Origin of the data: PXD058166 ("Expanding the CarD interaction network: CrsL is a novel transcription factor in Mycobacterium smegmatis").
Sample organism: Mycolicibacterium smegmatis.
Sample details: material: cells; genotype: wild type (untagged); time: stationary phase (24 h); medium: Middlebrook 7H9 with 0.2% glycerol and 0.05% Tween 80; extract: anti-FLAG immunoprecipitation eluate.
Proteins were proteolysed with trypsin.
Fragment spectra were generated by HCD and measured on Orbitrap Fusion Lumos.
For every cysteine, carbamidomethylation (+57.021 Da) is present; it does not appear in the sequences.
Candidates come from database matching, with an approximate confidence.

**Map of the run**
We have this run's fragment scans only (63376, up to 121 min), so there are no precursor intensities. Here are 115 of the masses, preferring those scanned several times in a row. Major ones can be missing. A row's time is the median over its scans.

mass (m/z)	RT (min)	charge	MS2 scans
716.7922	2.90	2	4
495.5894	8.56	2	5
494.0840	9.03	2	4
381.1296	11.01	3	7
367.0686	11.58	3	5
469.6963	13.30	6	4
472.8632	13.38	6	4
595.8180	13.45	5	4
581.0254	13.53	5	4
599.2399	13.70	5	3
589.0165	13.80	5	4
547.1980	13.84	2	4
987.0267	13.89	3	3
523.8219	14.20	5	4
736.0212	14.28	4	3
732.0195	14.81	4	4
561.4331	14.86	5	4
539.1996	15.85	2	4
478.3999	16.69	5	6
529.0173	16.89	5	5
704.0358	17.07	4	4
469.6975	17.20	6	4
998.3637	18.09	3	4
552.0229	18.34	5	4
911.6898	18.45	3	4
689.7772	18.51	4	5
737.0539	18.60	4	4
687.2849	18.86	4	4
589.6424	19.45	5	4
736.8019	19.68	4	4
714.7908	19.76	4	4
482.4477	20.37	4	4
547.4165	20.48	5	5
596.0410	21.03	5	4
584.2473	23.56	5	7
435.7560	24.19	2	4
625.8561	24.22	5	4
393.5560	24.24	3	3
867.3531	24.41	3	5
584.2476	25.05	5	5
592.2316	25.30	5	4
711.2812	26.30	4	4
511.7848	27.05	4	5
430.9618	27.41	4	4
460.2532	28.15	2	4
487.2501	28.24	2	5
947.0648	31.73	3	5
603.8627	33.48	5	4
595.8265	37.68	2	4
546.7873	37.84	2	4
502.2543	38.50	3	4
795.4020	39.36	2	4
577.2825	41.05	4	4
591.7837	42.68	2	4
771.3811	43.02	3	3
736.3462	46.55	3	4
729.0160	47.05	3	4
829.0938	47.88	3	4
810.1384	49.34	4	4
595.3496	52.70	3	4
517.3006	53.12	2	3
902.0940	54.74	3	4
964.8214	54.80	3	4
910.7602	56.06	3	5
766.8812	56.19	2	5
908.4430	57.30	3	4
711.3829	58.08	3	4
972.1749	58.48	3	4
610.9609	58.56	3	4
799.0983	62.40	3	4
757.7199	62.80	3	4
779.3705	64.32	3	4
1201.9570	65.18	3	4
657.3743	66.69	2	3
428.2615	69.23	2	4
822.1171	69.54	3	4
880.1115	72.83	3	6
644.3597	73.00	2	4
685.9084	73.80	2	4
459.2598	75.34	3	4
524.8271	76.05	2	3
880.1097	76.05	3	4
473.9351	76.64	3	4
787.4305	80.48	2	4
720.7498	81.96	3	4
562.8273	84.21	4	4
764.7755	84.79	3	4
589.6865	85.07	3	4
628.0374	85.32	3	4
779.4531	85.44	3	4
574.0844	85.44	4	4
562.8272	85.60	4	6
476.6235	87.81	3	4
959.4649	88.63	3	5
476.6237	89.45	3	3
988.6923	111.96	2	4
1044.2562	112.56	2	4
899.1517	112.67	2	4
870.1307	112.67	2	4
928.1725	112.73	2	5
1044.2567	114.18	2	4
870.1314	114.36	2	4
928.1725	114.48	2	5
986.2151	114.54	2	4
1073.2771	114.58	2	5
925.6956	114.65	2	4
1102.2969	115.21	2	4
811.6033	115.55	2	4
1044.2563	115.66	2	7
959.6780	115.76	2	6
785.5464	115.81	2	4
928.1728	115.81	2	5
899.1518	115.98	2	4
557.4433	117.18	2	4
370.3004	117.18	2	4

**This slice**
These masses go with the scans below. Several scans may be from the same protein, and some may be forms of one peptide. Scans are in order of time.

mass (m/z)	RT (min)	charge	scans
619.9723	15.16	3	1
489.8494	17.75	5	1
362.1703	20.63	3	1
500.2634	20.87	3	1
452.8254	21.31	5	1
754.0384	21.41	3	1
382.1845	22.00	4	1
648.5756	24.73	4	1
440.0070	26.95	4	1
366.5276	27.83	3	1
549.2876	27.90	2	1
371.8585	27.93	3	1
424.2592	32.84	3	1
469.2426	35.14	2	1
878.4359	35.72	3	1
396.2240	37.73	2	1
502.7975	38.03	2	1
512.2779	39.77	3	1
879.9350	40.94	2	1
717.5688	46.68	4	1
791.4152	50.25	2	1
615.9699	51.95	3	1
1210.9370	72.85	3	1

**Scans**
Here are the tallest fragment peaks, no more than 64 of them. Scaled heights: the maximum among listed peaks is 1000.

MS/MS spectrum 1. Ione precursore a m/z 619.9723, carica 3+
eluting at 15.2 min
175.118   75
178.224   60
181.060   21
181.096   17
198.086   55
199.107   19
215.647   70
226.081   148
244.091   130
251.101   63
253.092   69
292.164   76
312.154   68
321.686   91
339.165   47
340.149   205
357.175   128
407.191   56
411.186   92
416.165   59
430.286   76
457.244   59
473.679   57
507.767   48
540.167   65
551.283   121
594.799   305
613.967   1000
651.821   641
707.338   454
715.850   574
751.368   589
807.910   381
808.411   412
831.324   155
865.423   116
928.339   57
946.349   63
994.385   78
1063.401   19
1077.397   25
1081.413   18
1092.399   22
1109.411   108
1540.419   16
Explained peaks: y1 +R = 175.12 | y3 +RV = 430.29 | y3++ = 215.65 | y5++ +PD = 321.69 | y8++ +AAE = 457.24 | y9++ +T = 507.77 | y10++ +S = 551.28 | y11++ +S = 594.80 | y12++ +N = 651.82 | y13++ +Q = 715.85 | y14++ +A = 751.37 | y15++ +L = 807.91 | y16++ +D = 865.42 | b2 +QD = 244.09 | b3 +L = 357.18 | y13-NH3++ = 707.34 | b2-H2O = 226.08 | b3-H2O = 339.17 | b3-NH3 = 340.15 | b4-NH3 = 411.19 | parent-H2O+++ = 613.97 | y15++ isotope = 808.41
Proposed peptide: QDLAQNSSTAAEPDRVR
Match probability: 0.99

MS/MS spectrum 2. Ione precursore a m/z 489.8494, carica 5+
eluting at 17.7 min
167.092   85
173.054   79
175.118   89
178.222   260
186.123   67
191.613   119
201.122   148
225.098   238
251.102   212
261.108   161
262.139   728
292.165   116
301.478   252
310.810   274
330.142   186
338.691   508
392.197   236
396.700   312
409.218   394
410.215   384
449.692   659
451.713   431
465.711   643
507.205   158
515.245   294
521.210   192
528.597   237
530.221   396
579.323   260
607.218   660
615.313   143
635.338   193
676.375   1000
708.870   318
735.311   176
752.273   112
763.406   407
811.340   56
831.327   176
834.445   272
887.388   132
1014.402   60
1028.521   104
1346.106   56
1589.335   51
Explained peaks: y1 +R = 175.12 | y3 +YA = 409.22 | y5 +GI = 579.32 | y6 +P = 676.38 | y6++ = 338.69 | y7 +S = 763.41 | y8 +A = 834.45 | y10 +GH = 1028.52 | y12++ +IQ = 635.34 | y13++ +F = 708.87 | b2 +GK = 186.12 | b4 +SH = 410.22 | b10++ = 465.71 | b10+++ = 310.81 | b11++ +V = 515.25 | GD internal = 173.05 | SH internal = 225.10 | PGGGDH internal = 521.21
Proposed peptide: GKSHPGGGDHVFIQGHASPGIYAR
Match probability: 0.99

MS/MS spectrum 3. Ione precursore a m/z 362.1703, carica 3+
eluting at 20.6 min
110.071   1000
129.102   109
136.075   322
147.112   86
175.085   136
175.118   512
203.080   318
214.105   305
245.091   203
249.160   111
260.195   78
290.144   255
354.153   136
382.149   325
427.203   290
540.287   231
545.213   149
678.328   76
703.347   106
Explained peaks: y1 +R = 175.12 | y2 +D = 290.14 | y3 +H = 427.20 | y3++ = 214.11 | y4 +L = 540.29 | y5 +Y = 703.35 | b2 +FN(-17.03) = 245.09 | b3 +H = 382.15 | b4 +Y = 545.21 | a3 = 354.15 | imm H = 110.07 | imm Y = 136.08
Proposed peptide: FN(-17.03)HYLHDR
Match probability: 0.70

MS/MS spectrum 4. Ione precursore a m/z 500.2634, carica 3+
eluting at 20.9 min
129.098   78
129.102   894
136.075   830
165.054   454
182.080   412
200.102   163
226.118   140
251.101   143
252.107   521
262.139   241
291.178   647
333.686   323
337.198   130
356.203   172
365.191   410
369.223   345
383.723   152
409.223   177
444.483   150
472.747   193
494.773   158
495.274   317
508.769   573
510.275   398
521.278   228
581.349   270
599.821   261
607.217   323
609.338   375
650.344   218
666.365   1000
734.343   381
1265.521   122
Explained peaks: y1 +Y = 182.08 | y7 = 734.34 | y13++ = 650.34 | b2 +AQ = 200.10 | b3 +R = 356.20 | b5 +PG = 510.28 | b6 +V = 609.34 | b7 +G = 666.37 | b7++ = 333.69 | b11++ = 508.77 | b13-H2O++ = 599.82 | a6 = 581.35 | GGH internal = 252.11 | GGHI internal = 365.19 | imm Y = 136.08
Proposed peptide: AQRPGVGVGGHISTY
Match probability: 0.99

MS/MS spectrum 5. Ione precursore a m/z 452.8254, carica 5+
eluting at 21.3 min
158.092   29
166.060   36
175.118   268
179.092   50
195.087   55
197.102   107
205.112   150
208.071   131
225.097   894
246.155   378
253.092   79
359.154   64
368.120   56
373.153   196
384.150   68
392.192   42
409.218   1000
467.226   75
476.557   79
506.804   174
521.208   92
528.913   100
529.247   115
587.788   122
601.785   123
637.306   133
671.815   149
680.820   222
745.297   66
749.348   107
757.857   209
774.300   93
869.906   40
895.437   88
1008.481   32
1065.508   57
Against scan 2, the neutral mass is about 185.12 Da lighter. Recurring here: scan 2's y1 and y3. Moved by the same mass, divided by the ion's charge: scan 2's b4 to 225.10 (b2 here), b10++ to 373.15 (b8++ here).
Explained peaks: y1 +R = 175.12 | y2 +A = 246.16 | y3 +Y = 409.22 | y3++ = 205.11 | b2 +SH = 225.10 | b8 = 745.30 | b8++ = 373.15 | b15++ = 749.35 | b16+++ +S = 528.91 | b18++ +PG = 869.91 | y1-NH3 = 158.09 | y3-NH3 = 392.19 | a2 = 197.10 | GH internal = 195.09 | DH internal = 253.09 | PGGGD internal = 384.15 | PGGGDH internal = 521.21 | b16+++ isotope = 529.25
Proposed peptide: SHPGGGDHVFIQGHASPGIYAR
Match probability: 0.90

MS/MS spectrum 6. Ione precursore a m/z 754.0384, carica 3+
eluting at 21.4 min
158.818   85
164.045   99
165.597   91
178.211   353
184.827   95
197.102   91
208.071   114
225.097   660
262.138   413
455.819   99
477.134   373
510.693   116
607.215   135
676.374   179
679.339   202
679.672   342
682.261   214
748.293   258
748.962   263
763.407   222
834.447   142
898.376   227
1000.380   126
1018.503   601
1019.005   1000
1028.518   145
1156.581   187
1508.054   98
Compared with scan 2, the neutral mass is about 185.12 Da lighter. Recurring here: that scan's y6, y7, y8 and y10. Shifted by that mass: that scan's b4 to 225.10 (b2 here).
Explained peaks: y6 = 676.37 | y7 +S = 763.41 | y8 +A = 834.45 | y10 +GH = 1028.52 | y11 +Q = 1156.58 | y20++ = 1018.50 | y20+++ = 679.34 | b2 +SH = 225.10 | a2 = 197.10 | y20+++ isotope = 679.67 | y20++ isotope = 1019.01
Proposed peptide: SHPGGGDHVFIQGHASPGIYAR
Match probability: 0.90

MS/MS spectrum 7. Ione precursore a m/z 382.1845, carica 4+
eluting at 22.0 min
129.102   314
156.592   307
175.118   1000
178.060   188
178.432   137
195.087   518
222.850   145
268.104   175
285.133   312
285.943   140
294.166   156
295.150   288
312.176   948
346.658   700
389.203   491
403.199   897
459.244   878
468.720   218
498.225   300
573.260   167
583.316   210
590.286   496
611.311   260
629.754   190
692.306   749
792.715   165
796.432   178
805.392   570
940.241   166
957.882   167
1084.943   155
Explained peaks: y1 +R = 175.12 | y2 +H = 312.18 | y2++ = 156.59 | y3 +F = 459.24 | y4 +M = 590.29 | b2 +GH = 195.09 | b6 = 692.31 | b6++ = 346.66 | b7 +I = 805.39 | b7++ = 403.20 | b8++ +M = 468.72 | y2-H2O = 294.17 | y2-NH3 = 295.15 | y4-NH3 = 573.26 | FH internal = 285.13 | DRPE internal = 498.23
Proposed peptide: GHDRPEIMMFHR
Match probability: 0.99

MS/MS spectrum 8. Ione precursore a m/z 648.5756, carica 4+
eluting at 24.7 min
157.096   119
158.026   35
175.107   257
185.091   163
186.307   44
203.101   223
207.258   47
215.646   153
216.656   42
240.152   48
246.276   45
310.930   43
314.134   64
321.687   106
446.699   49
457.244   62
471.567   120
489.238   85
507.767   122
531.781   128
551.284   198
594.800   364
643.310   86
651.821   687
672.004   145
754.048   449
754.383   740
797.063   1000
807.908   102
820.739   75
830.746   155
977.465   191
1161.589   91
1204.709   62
Compared with scan 1, this peptide measures about 733.38 Da heavier. The peaks in common include that scan's y3++, y5++, y8++, y9++, y10++, y11++, y12++ and y15++. Moved by the same mass: scan 1's b2 to 977.47 (b8 here).
Explained peaks: y3++ +RVR = 215.65 | y5++ +PD = 321.69 | y8++ +AAE = 457.24 | y9++ +T = 507.77 | y10++ +S = 551.28 | y11++ +S = 594.80 | y12++ +N = 651.82 | y15++ +LAQ = 807.91 | y18+++ +RQD = 672.00 | y20+++ +FV = 754.05 | y21+++ +E = 797.06 | y22+++ +T = 830.75 | b2 +TT = 203.10 | b8 = 977.47 | b8++ = 489.24 | b10 +LA = 1161.59 | y6-NH3 = 754.38 | y12-NH3++ = 643.31 | b2-H2O = 185.09 | b3-H2O = 314.13 | a2 = 175.11
Proposed peptide: TTEFVRQDLAQNSSTAAEPDRVR
Match probability: 0.99

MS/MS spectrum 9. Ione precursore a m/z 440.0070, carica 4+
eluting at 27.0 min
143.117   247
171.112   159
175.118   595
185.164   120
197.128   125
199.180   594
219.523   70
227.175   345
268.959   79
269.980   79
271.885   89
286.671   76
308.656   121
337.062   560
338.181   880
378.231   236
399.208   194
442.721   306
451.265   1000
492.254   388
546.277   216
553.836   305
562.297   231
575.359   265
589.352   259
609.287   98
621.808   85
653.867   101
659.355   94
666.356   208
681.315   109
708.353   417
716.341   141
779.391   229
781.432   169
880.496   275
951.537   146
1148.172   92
Explained peaks: y1 +R = 175.12 | y2 +Y = 338.18 | y3 +L = 451.27 | b2 +LI = 227.18 | b10++ = 553.84 | b11++ +A = 589.35 | y4-H2O = 562.30 | a2 = 199.18
Proposed peptide: LIVKRPLDGNAELYR
Match probability: 0.90

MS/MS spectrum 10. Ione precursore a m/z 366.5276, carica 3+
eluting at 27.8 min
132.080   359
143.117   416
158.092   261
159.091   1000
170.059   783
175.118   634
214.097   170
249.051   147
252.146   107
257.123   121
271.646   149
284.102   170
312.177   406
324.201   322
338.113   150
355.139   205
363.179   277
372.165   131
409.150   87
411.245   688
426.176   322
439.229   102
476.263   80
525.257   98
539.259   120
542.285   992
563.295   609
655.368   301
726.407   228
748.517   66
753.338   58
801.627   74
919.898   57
Explained peaks: y1 +R = 175.12 | y2 +H = 312.18 | y3 +V = 411.25 | y4 +M = 542.29 | y4++ = 271.65 | y5 +I = 655.37 | y6 +A = 726.41 | b3 +WNA = 372.17 | y1-NH3 = 158.09 | y4-NH3 = 525.26 | b2-NH3 = 284.10 | b3-NH3 = 355.14 | b4-NH3 = 426.18 | b5-NH3 = 539.26 | NAA internal = 257.12 | imm W = 159.09
Proposed peptide: WNAAIMVHR
Match probability: 0.99

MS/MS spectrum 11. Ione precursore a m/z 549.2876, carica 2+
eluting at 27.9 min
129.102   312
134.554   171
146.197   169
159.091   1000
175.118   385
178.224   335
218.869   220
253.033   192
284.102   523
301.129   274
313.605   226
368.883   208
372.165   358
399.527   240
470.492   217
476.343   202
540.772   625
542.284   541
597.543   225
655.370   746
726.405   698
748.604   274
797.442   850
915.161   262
The same neutral mass as scan 10, in a different charge state and at about the same time. Shared peaks include scan 10's b3, y1, y4, y5 and y6.
Explained peaks: y1 +R = 175.12 | y4 +MVH = 542.28 | y5 +I = 655.37 | y6 +A = 726.41 | y7 +A = 797.44 | b2 +WN = 301.13 | b3 +A = 372.17 | b2-NH3 = 284.10 | parent-NH3++ = 540.77 | imm W = 159.09
Proposed peptide: WNAAIMVHR
Match probability: 0.99

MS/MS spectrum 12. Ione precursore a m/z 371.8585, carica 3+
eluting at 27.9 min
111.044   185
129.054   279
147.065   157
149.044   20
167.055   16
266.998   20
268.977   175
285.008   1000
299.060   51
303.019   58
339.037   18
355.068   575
Explained peaks: no ion series assigned
Proposed peptide: WNAAIM(+15.99)VHR
Match probability: 0.60

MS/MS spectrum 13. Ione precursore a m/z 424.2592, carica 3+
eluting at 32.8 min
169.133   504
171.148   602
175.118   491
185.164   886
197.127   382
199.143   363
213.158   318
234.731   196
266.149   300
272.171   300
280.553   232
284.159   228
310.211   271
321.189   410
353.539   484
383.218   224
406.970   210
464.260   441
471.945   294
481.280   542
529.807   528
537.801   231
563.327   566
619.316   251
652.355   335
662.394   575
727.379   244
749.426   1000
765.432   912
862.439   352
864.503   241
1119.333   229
Explained peaks: y1 +R = 175.12 | y2 +P = 272.17 | y6 = 652.36 | y7 +L = 765.43 | y7++ = 383.22 | y8 +V = 864.50 | y9++ +P = 481.28 | y9+++ = 321.19 | y10++ +P = 529.81 | y10+++ = 353.54 | b2 +VL = 213.16 | b3 +P = 310.21 | a2 = 185.16
Proposed peptide: VLPPVLGSVHPR
Match probability: 0.99

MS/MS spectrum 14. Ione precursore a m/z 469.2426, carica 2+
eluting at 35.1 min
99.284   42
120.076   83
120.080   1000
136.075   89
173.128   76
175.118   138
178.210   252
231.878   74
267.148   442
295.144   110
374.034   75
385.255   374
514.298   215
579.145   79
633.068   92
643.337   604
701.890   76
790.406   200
Explained peaks: y1 +R = 175.12 | y3 +PL = 385.26 | y4 +E = 514.30 | y5 +E = 643.34 | y6 +F = 790.41 | b2 +FF = 295.14 | a2 = 267.15 | imm F = 120.08
Proposed peptide: FFEEPLR
Match probability: 0.95

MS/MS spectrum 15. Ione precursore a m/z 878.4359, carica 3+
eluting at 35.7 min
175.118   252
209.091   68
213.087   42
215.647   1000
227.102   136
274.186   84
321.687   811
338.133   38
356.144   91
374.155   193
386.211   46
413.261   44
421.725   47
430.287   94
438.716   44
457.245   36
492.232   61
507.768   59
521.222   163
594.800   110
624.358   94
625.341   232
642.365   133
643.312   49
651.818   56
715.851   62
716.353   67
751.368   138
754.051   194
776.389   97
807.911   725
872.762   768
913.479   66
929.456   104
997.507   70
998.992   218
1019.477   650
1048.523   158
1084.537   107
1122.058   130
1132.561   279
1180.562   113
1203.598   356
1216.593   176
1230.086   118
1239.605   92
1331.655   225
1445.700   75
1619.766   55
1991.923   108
Compared with scan 8, the neutral mass is about 42.01 Da heavier. Recurring here: that scan's y3++, y5++, y8++, y9++, y11++, y12++, y15++ and y20+++. Moved by the same mass: that scan's b8 to 1019.48, b10 to 1203.60.
Explained peaks: y1 +R = 175.12 | y2 +V = 274.19 | y3 +R = 430.29 | y3++ = 215.65 | y5 +PD = 642.37 | y5++ = 321.69 | y6++ +E = 386.21 | y7++ +A = 421.73 | y8 +A = 913.48 | y8++ = 457.25 | y9++ +T = 507.77 | y11++ +SS = 594.80 | y12++ +N = 651.82 | y13++ +Q = 715.85 | y14++ +A = 751.37 | y15++ +L = 807.91 | y17++ +QD = 929.46 | y20+++ +FVR = 754.05 | b3 +(+42.01)-TTE = 374.16 | b4 +F = 521.22 | b6 +VR = 776.39 | b8 +QD = 1019.48 | b9 +L = 1132.56 | b10 +A = 1203.60 | b11 +Q = 1331.66 | b12 +N = 1445.70 | b14 +SS = 1619.77 | b18 = 1991.92 | b21++ +PDR = 1180.56 | b22++ +V = 1230.09 | y3-NH3 = 413.26 | y5-H2O = 624.36 | y5-NH3 = 625.34 | y9-NH3 = 997.51 | y10-NH3 = 1084.54 | y12-NH3++ = 643.31 | y18-NH3++ = 998.99 | y19-NH3++ = 1048.52 | y20-NH3++ = 1122.06 | b2-H2O = 227.10 | b3-H2O = 356.14 | parent-NH3+++ = 872.76 | PD internal = 213.09 | y13++ isotope = 716.35
Proposed peptide: (+42.01)-TTEFVRQDLAQNSSTAAEPDRVR
Match probability: 0.99

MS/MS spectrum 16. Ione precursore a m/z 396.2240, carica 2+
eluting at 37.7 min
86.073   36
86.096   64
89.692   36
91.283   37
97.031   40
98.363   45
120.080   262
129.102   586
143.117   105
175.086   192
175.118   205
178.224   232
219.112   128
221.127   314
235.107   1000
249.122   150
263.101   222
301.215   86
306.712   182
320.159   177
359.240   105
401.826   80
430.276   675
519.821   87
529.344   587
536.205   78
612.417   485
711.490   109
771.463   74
Explained peaks: y1 +R = 175.12 | y3 +AL = 359.24 | y4 +A = 430.28 | y5 +V = 529.34 | b2 +DF = 263.10 | a2 = 235.11 | imm L/I = 86.10 | imm F = 120.08
Proposed peptide: DFVAALR
Match probability: 0.90

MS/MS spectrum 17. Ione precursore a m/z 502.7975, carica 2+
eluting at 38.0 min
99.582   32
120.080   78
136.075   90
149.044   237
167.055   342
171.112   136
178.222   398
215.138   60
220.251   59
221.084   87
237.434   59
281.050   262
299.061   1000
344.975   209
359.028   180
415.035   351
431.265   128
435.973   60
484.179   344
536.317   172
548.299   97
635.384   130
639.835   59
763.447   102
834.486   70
Explained peaks: y4 = 536.32 | y5 +V = 635.38 | y6 +Q = 763.45 | y7 +A = 834.49 | b2 +LG = 171.11 | imm F = 120.08
Proposed peptide: LGAQVTIFR
Match probability: 0.90

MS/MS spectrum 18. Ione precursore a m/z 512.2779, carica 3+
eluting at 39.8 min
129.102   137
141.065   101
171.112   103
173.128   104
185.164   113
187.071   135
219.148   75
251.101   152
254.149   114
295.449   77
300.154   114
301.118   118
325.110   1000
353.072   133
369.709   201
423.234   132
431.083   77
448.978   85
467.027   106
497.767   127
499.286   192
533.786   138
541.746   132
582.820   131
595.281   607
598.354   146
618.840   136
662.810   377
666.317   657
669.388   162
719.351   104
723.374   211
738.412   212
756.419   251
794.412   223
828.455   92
Explained peaks: y3 +TFR = 423.23 | y5 +GD = 595.28 | y6 +A = 666.32 | b5 = 499.29 | b6 +V = 598.35 | b7 +A = 669.39 | b8 +S = 756.42 | b8-H2O = 738.41 | b8-H2O++ = 369.71 | ADL internal = 300.15
Proposed peptide: KADLAVASLAGDTFR
Match probability: 0.99

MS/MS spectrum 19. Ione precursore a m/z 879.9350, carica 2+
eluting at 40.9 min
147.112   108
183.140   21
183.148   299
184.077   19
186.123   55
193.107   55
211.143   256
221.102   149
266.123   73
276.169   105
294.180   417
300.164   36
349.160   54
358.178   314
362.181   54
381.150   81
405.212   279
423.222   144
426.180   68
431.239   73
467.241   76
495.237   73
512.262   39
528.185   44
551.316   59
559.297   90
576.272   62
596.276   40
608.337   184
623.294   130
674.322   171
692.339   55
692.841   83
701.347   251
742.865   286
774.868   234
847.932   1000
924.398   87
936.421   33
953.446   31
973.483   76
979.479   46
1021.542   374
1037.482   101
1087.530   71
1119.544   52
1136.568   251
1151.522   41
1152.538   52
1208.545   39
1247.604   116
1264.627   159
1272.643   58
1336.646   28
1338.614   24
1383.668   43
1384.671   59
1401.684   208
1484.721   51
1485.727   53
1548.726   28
Explained peaks: y1 +K = 147.11 | y2 +F = 294.18 | y3 +E = 423.22 | y4 +K = 551.32 | y5 +G = 608.34 | y8 +WLN = 1021.54 | y9 +D = 1136.57 | y10 +Q = 1264.63 | y11 +H = 1401.68 | y11++ = 701.35 | y12 +M(+15.99) = 1548.73 | y12++ = 774.87 | b2 +PI = 211.14 | b3 +M(+15.99) = 358.18 | b4 +H = 495.24 | b5 +Q = 623.29 | b7 +DW = 924.40 | b8 +L = 1037.48 | b9 +N = 1151.52 | b10 +G = 1208.55 | b11 +K = 1336.65 | y2-H2O = 276.17 | y3-H2O = 405.21 | y9-NH3 = 1119.54 | y10-NH3 = 1247.60 | y11-H2O = 1383.67 | y11-H2O++ = 692.34 | y12-CH4SO = 1484.72 | y12-CH4SO++ = 742.87 | b4-CH4SO = 431.24 | b5-CH4SO = 559.30 | b6-CH4SO = 674.32 | b8-CH4SO = 973.48 | b9-CH4SO = 1087.53 | b11-CH4SO = 1272.64 | a2 = 183.15 | a4 = 467.24 | parent-CH4SO++ = 847.93 | GK internal = 186.12 | HQ internal = 266.12 | NGK internal = 300.16 | HQD internal = 381.15 | M(+15.99)HQD internal = 528.19 | y11-H2O++ isotope = 692.84 | y11-H2O isotope = 1384.67 | y12-CH4SO isotope = 1485.73
Proposed peptide: PIM(+15.99)HQDWLNGKEFK
Match probability: 0.99

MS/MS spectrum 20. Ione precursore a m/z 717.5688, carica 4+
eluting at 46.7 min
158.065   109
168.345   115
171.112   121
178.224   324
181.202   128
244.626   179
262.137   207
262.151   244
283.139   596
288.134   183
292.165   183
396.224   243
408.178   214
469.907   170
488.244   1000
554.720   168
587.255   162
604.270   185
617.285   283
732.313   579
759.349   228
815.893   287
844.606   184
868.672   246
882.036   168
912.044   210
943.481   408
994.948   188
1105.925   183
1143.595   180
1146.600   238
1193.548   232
Explained peaks: y2 +SR = 262.15 | y4 +PE = 488.24 | y4++ = 244.63 | y5 +E = 617.29 | y6 +D = 732.31 | b2 +GI = 171.11 | b13++ = 759.35 | b14++ +L = 815.89 | b18++ = 994.95 | b4-H2O = 396.22
Proposed peptide: GIKDTSDQHVW(+31.99)AFLGDGEM(+15.99)DEPESR
Match probability: 0.35

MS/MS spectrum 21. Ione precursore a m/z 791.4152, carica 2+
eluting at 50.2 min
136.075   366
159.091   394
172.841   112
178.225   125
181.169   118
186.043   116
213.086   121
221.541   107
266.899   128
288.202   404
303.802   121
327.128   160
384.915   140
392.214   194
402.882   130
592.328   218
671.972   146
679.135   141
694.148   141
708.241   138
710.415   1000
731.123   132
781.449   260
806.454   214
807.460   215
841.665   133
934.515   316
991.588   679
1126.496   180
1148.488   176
Explained peaks: y2 +LR = 288.20 | y6 = 710.42 | y7 +A = 781.45 | y9 +PL = 991.59 | GGPD internal = 327.13 | imm Y = 136.08
Proposed peptide: YTGGPDPLAPPIDLR
Match probability: 0.90

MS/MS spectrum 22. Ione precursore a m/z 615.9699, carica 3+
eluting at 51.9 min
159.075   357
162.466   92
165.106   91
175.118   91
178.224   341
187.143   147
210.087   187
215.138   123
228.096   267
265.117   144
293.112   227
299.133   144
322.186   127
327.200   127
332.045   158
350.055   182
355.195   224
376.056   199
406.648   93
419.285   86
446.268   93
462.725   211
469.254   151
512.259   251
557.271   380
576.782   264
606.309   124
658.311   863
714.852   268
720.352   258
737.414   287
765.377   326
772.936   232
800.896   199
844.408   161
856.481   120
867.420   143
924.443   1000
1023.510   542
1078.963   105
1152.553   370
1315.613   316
Explained peaks: y1 +R = 175.12 | y2 +F = 322.19 | y3 +F = 469.25 | y4 +H = 606.31 | y5 +N = 720.35 | y6 +F = 867.42 | y7 +G = 924.44 | y7++ = 462.73 | y8 +V = 1023.51 | y8++ = 512.26 | y9 +E = 1152.55 | y9++ = 576.78 | y10 +Y = 1315.61 | y10++ = 658.31 | y11++ +L = 714.85 | y12++ +T = 765.38 | y13++ +A = 800.90 | y14++ +S = 844.41 | b2 +AS = 159.08 | b3-H2O = 228.10 | b4-H2O = 299.13 | TL-CO internal = 187.14 | TL internal = 215.14 | YE-CO internal = 265.12 | YE internal = 293.11
Proposed peptide: ASSATLYEVGFNHFFR
Match probability: 0.99

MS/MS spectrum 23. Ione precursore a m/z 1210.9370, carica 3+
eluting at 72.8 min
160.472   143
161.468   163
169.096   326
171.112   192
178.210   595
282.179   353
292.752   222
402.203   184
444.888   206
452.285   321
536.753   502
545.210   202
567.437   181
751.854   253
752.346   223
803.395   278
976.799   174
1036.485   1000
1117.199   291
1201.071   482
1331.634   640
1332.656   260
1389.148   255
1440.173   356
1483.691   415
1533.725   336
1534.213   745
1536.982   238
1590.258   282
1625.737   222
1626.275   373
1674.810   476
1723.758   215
Explained peaks: y6 = 803.40 | y6++ = 402.20 | y9++ +PGD = 536.75 | y12++ +PWF = 751.85 | y17++ = 1036.49 | y22++ = 1331.63 | y23++ +D = 1389.15 | y26++ +TST = 1533.73 | y27++ +L = 1590.26 | b2 +VA = 171.11 | b5 +IPA = 452.29 | AIP internal = 282.18
Proposed peptide: VAIPALTSTDYVNTIPTELEPWFPGDEDVERR
Match probability: 0.90

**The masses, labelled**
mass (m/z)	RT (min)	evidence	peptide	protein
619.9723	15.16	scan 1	QDLAQNSSTAAEPDRVR	aceE
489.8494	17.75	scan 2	GKSHPGGGDHVFIQGHASPGIYAR	aceE
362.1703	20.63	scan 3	FN(-17.03)HYLHDR (uncertain)	aceE, if the peptide is right
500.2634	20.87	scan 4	AQRPGVGVGGHISTY	aceE
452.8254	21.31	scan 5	SHPGGGDHVFIQGHASPGIYAR	aceE
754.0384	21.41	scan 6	SHPGGGDHVFIQGHASPGIYAR	aceE
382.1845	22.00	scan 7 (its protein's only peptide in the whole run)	GHDRPEIMMFHR	Proline rich protein (A0R5N5) (rests on one peptide)
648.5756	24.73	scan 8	TTEFVRQDLAQNSSTAAEPDRVR	aceE
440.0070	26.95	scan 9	LIVKRPLDGNAELYR	Esterase LipO (I7FW09)
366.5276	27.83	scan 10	WNAAIMVHR	aceE
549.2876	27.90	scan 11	WNAAIMVHR	aceE
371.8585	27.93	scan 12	WNAAIM(+15.99)VHR (uncertain)	aceE, if the peptide is right
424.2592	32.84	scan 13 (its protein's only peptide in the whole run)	VLPPVLGSVHPR	Amino acid permease-associated region (I7GEY7) (rests on one peptide)
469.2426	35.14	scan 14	FFEEPLR	Esterase LipO (I7FW09)
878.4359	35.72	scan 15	(+42.01)-TTEFVRQDLAQNSSTAAEPDRVR	aceE
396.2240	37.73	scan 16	DFVAALR	Esterase LipO (I7FW09)
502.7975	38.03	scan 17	LGAQVTIFR	von Willebrand factor type A (I7FKG6)
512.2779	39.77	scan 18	KADLAVASLAGDTFR	DUF8174 domain-containing protein (A0R060)
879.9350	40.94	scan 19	PIM(+15.99)HQDWLNGKEFK	-
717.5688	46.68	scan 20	GIKDTSDQHVW(+31.99)AFLGDGEM(+15.99)DEPESR (only a guess)	aceE, if the peptide is right
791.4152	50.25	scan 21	YTGGPDPLAPPIDLR	von Willebrand factor type A (I7FKG6)
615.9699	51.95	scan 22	ASSATLYEVGFNHFFR	aceE
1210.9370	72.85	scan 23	VAIPALTSTDYVNTIPTELEPWFPGDEDVERR	aceE

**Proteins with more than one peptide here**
- Scans 1, 2, 4, 5, 6, 8, 10, 11, 15, 22 and 23: 8 peptides of Pyruvate dehydrogenase E1 component (aceE, A0R0B0). These scans cover residues 2-24, 77-108 and 115-178 of its 929 residues. Scans 3, 12 and 20 may belong here too.
- Scans 9, 14 and 16: 3 peptides of Esterase LipO (MSMEI_0296, I7FW09). These scans cover residues 95-101, 299-313 and 346-352 of its 403 residues.
- Scans 17 and 21: 2 peptides of von Willebrand factor type A (MSMEI_5359, I7FKG6). These scans cover residues 19-33 and 614-622 of its 666 residues.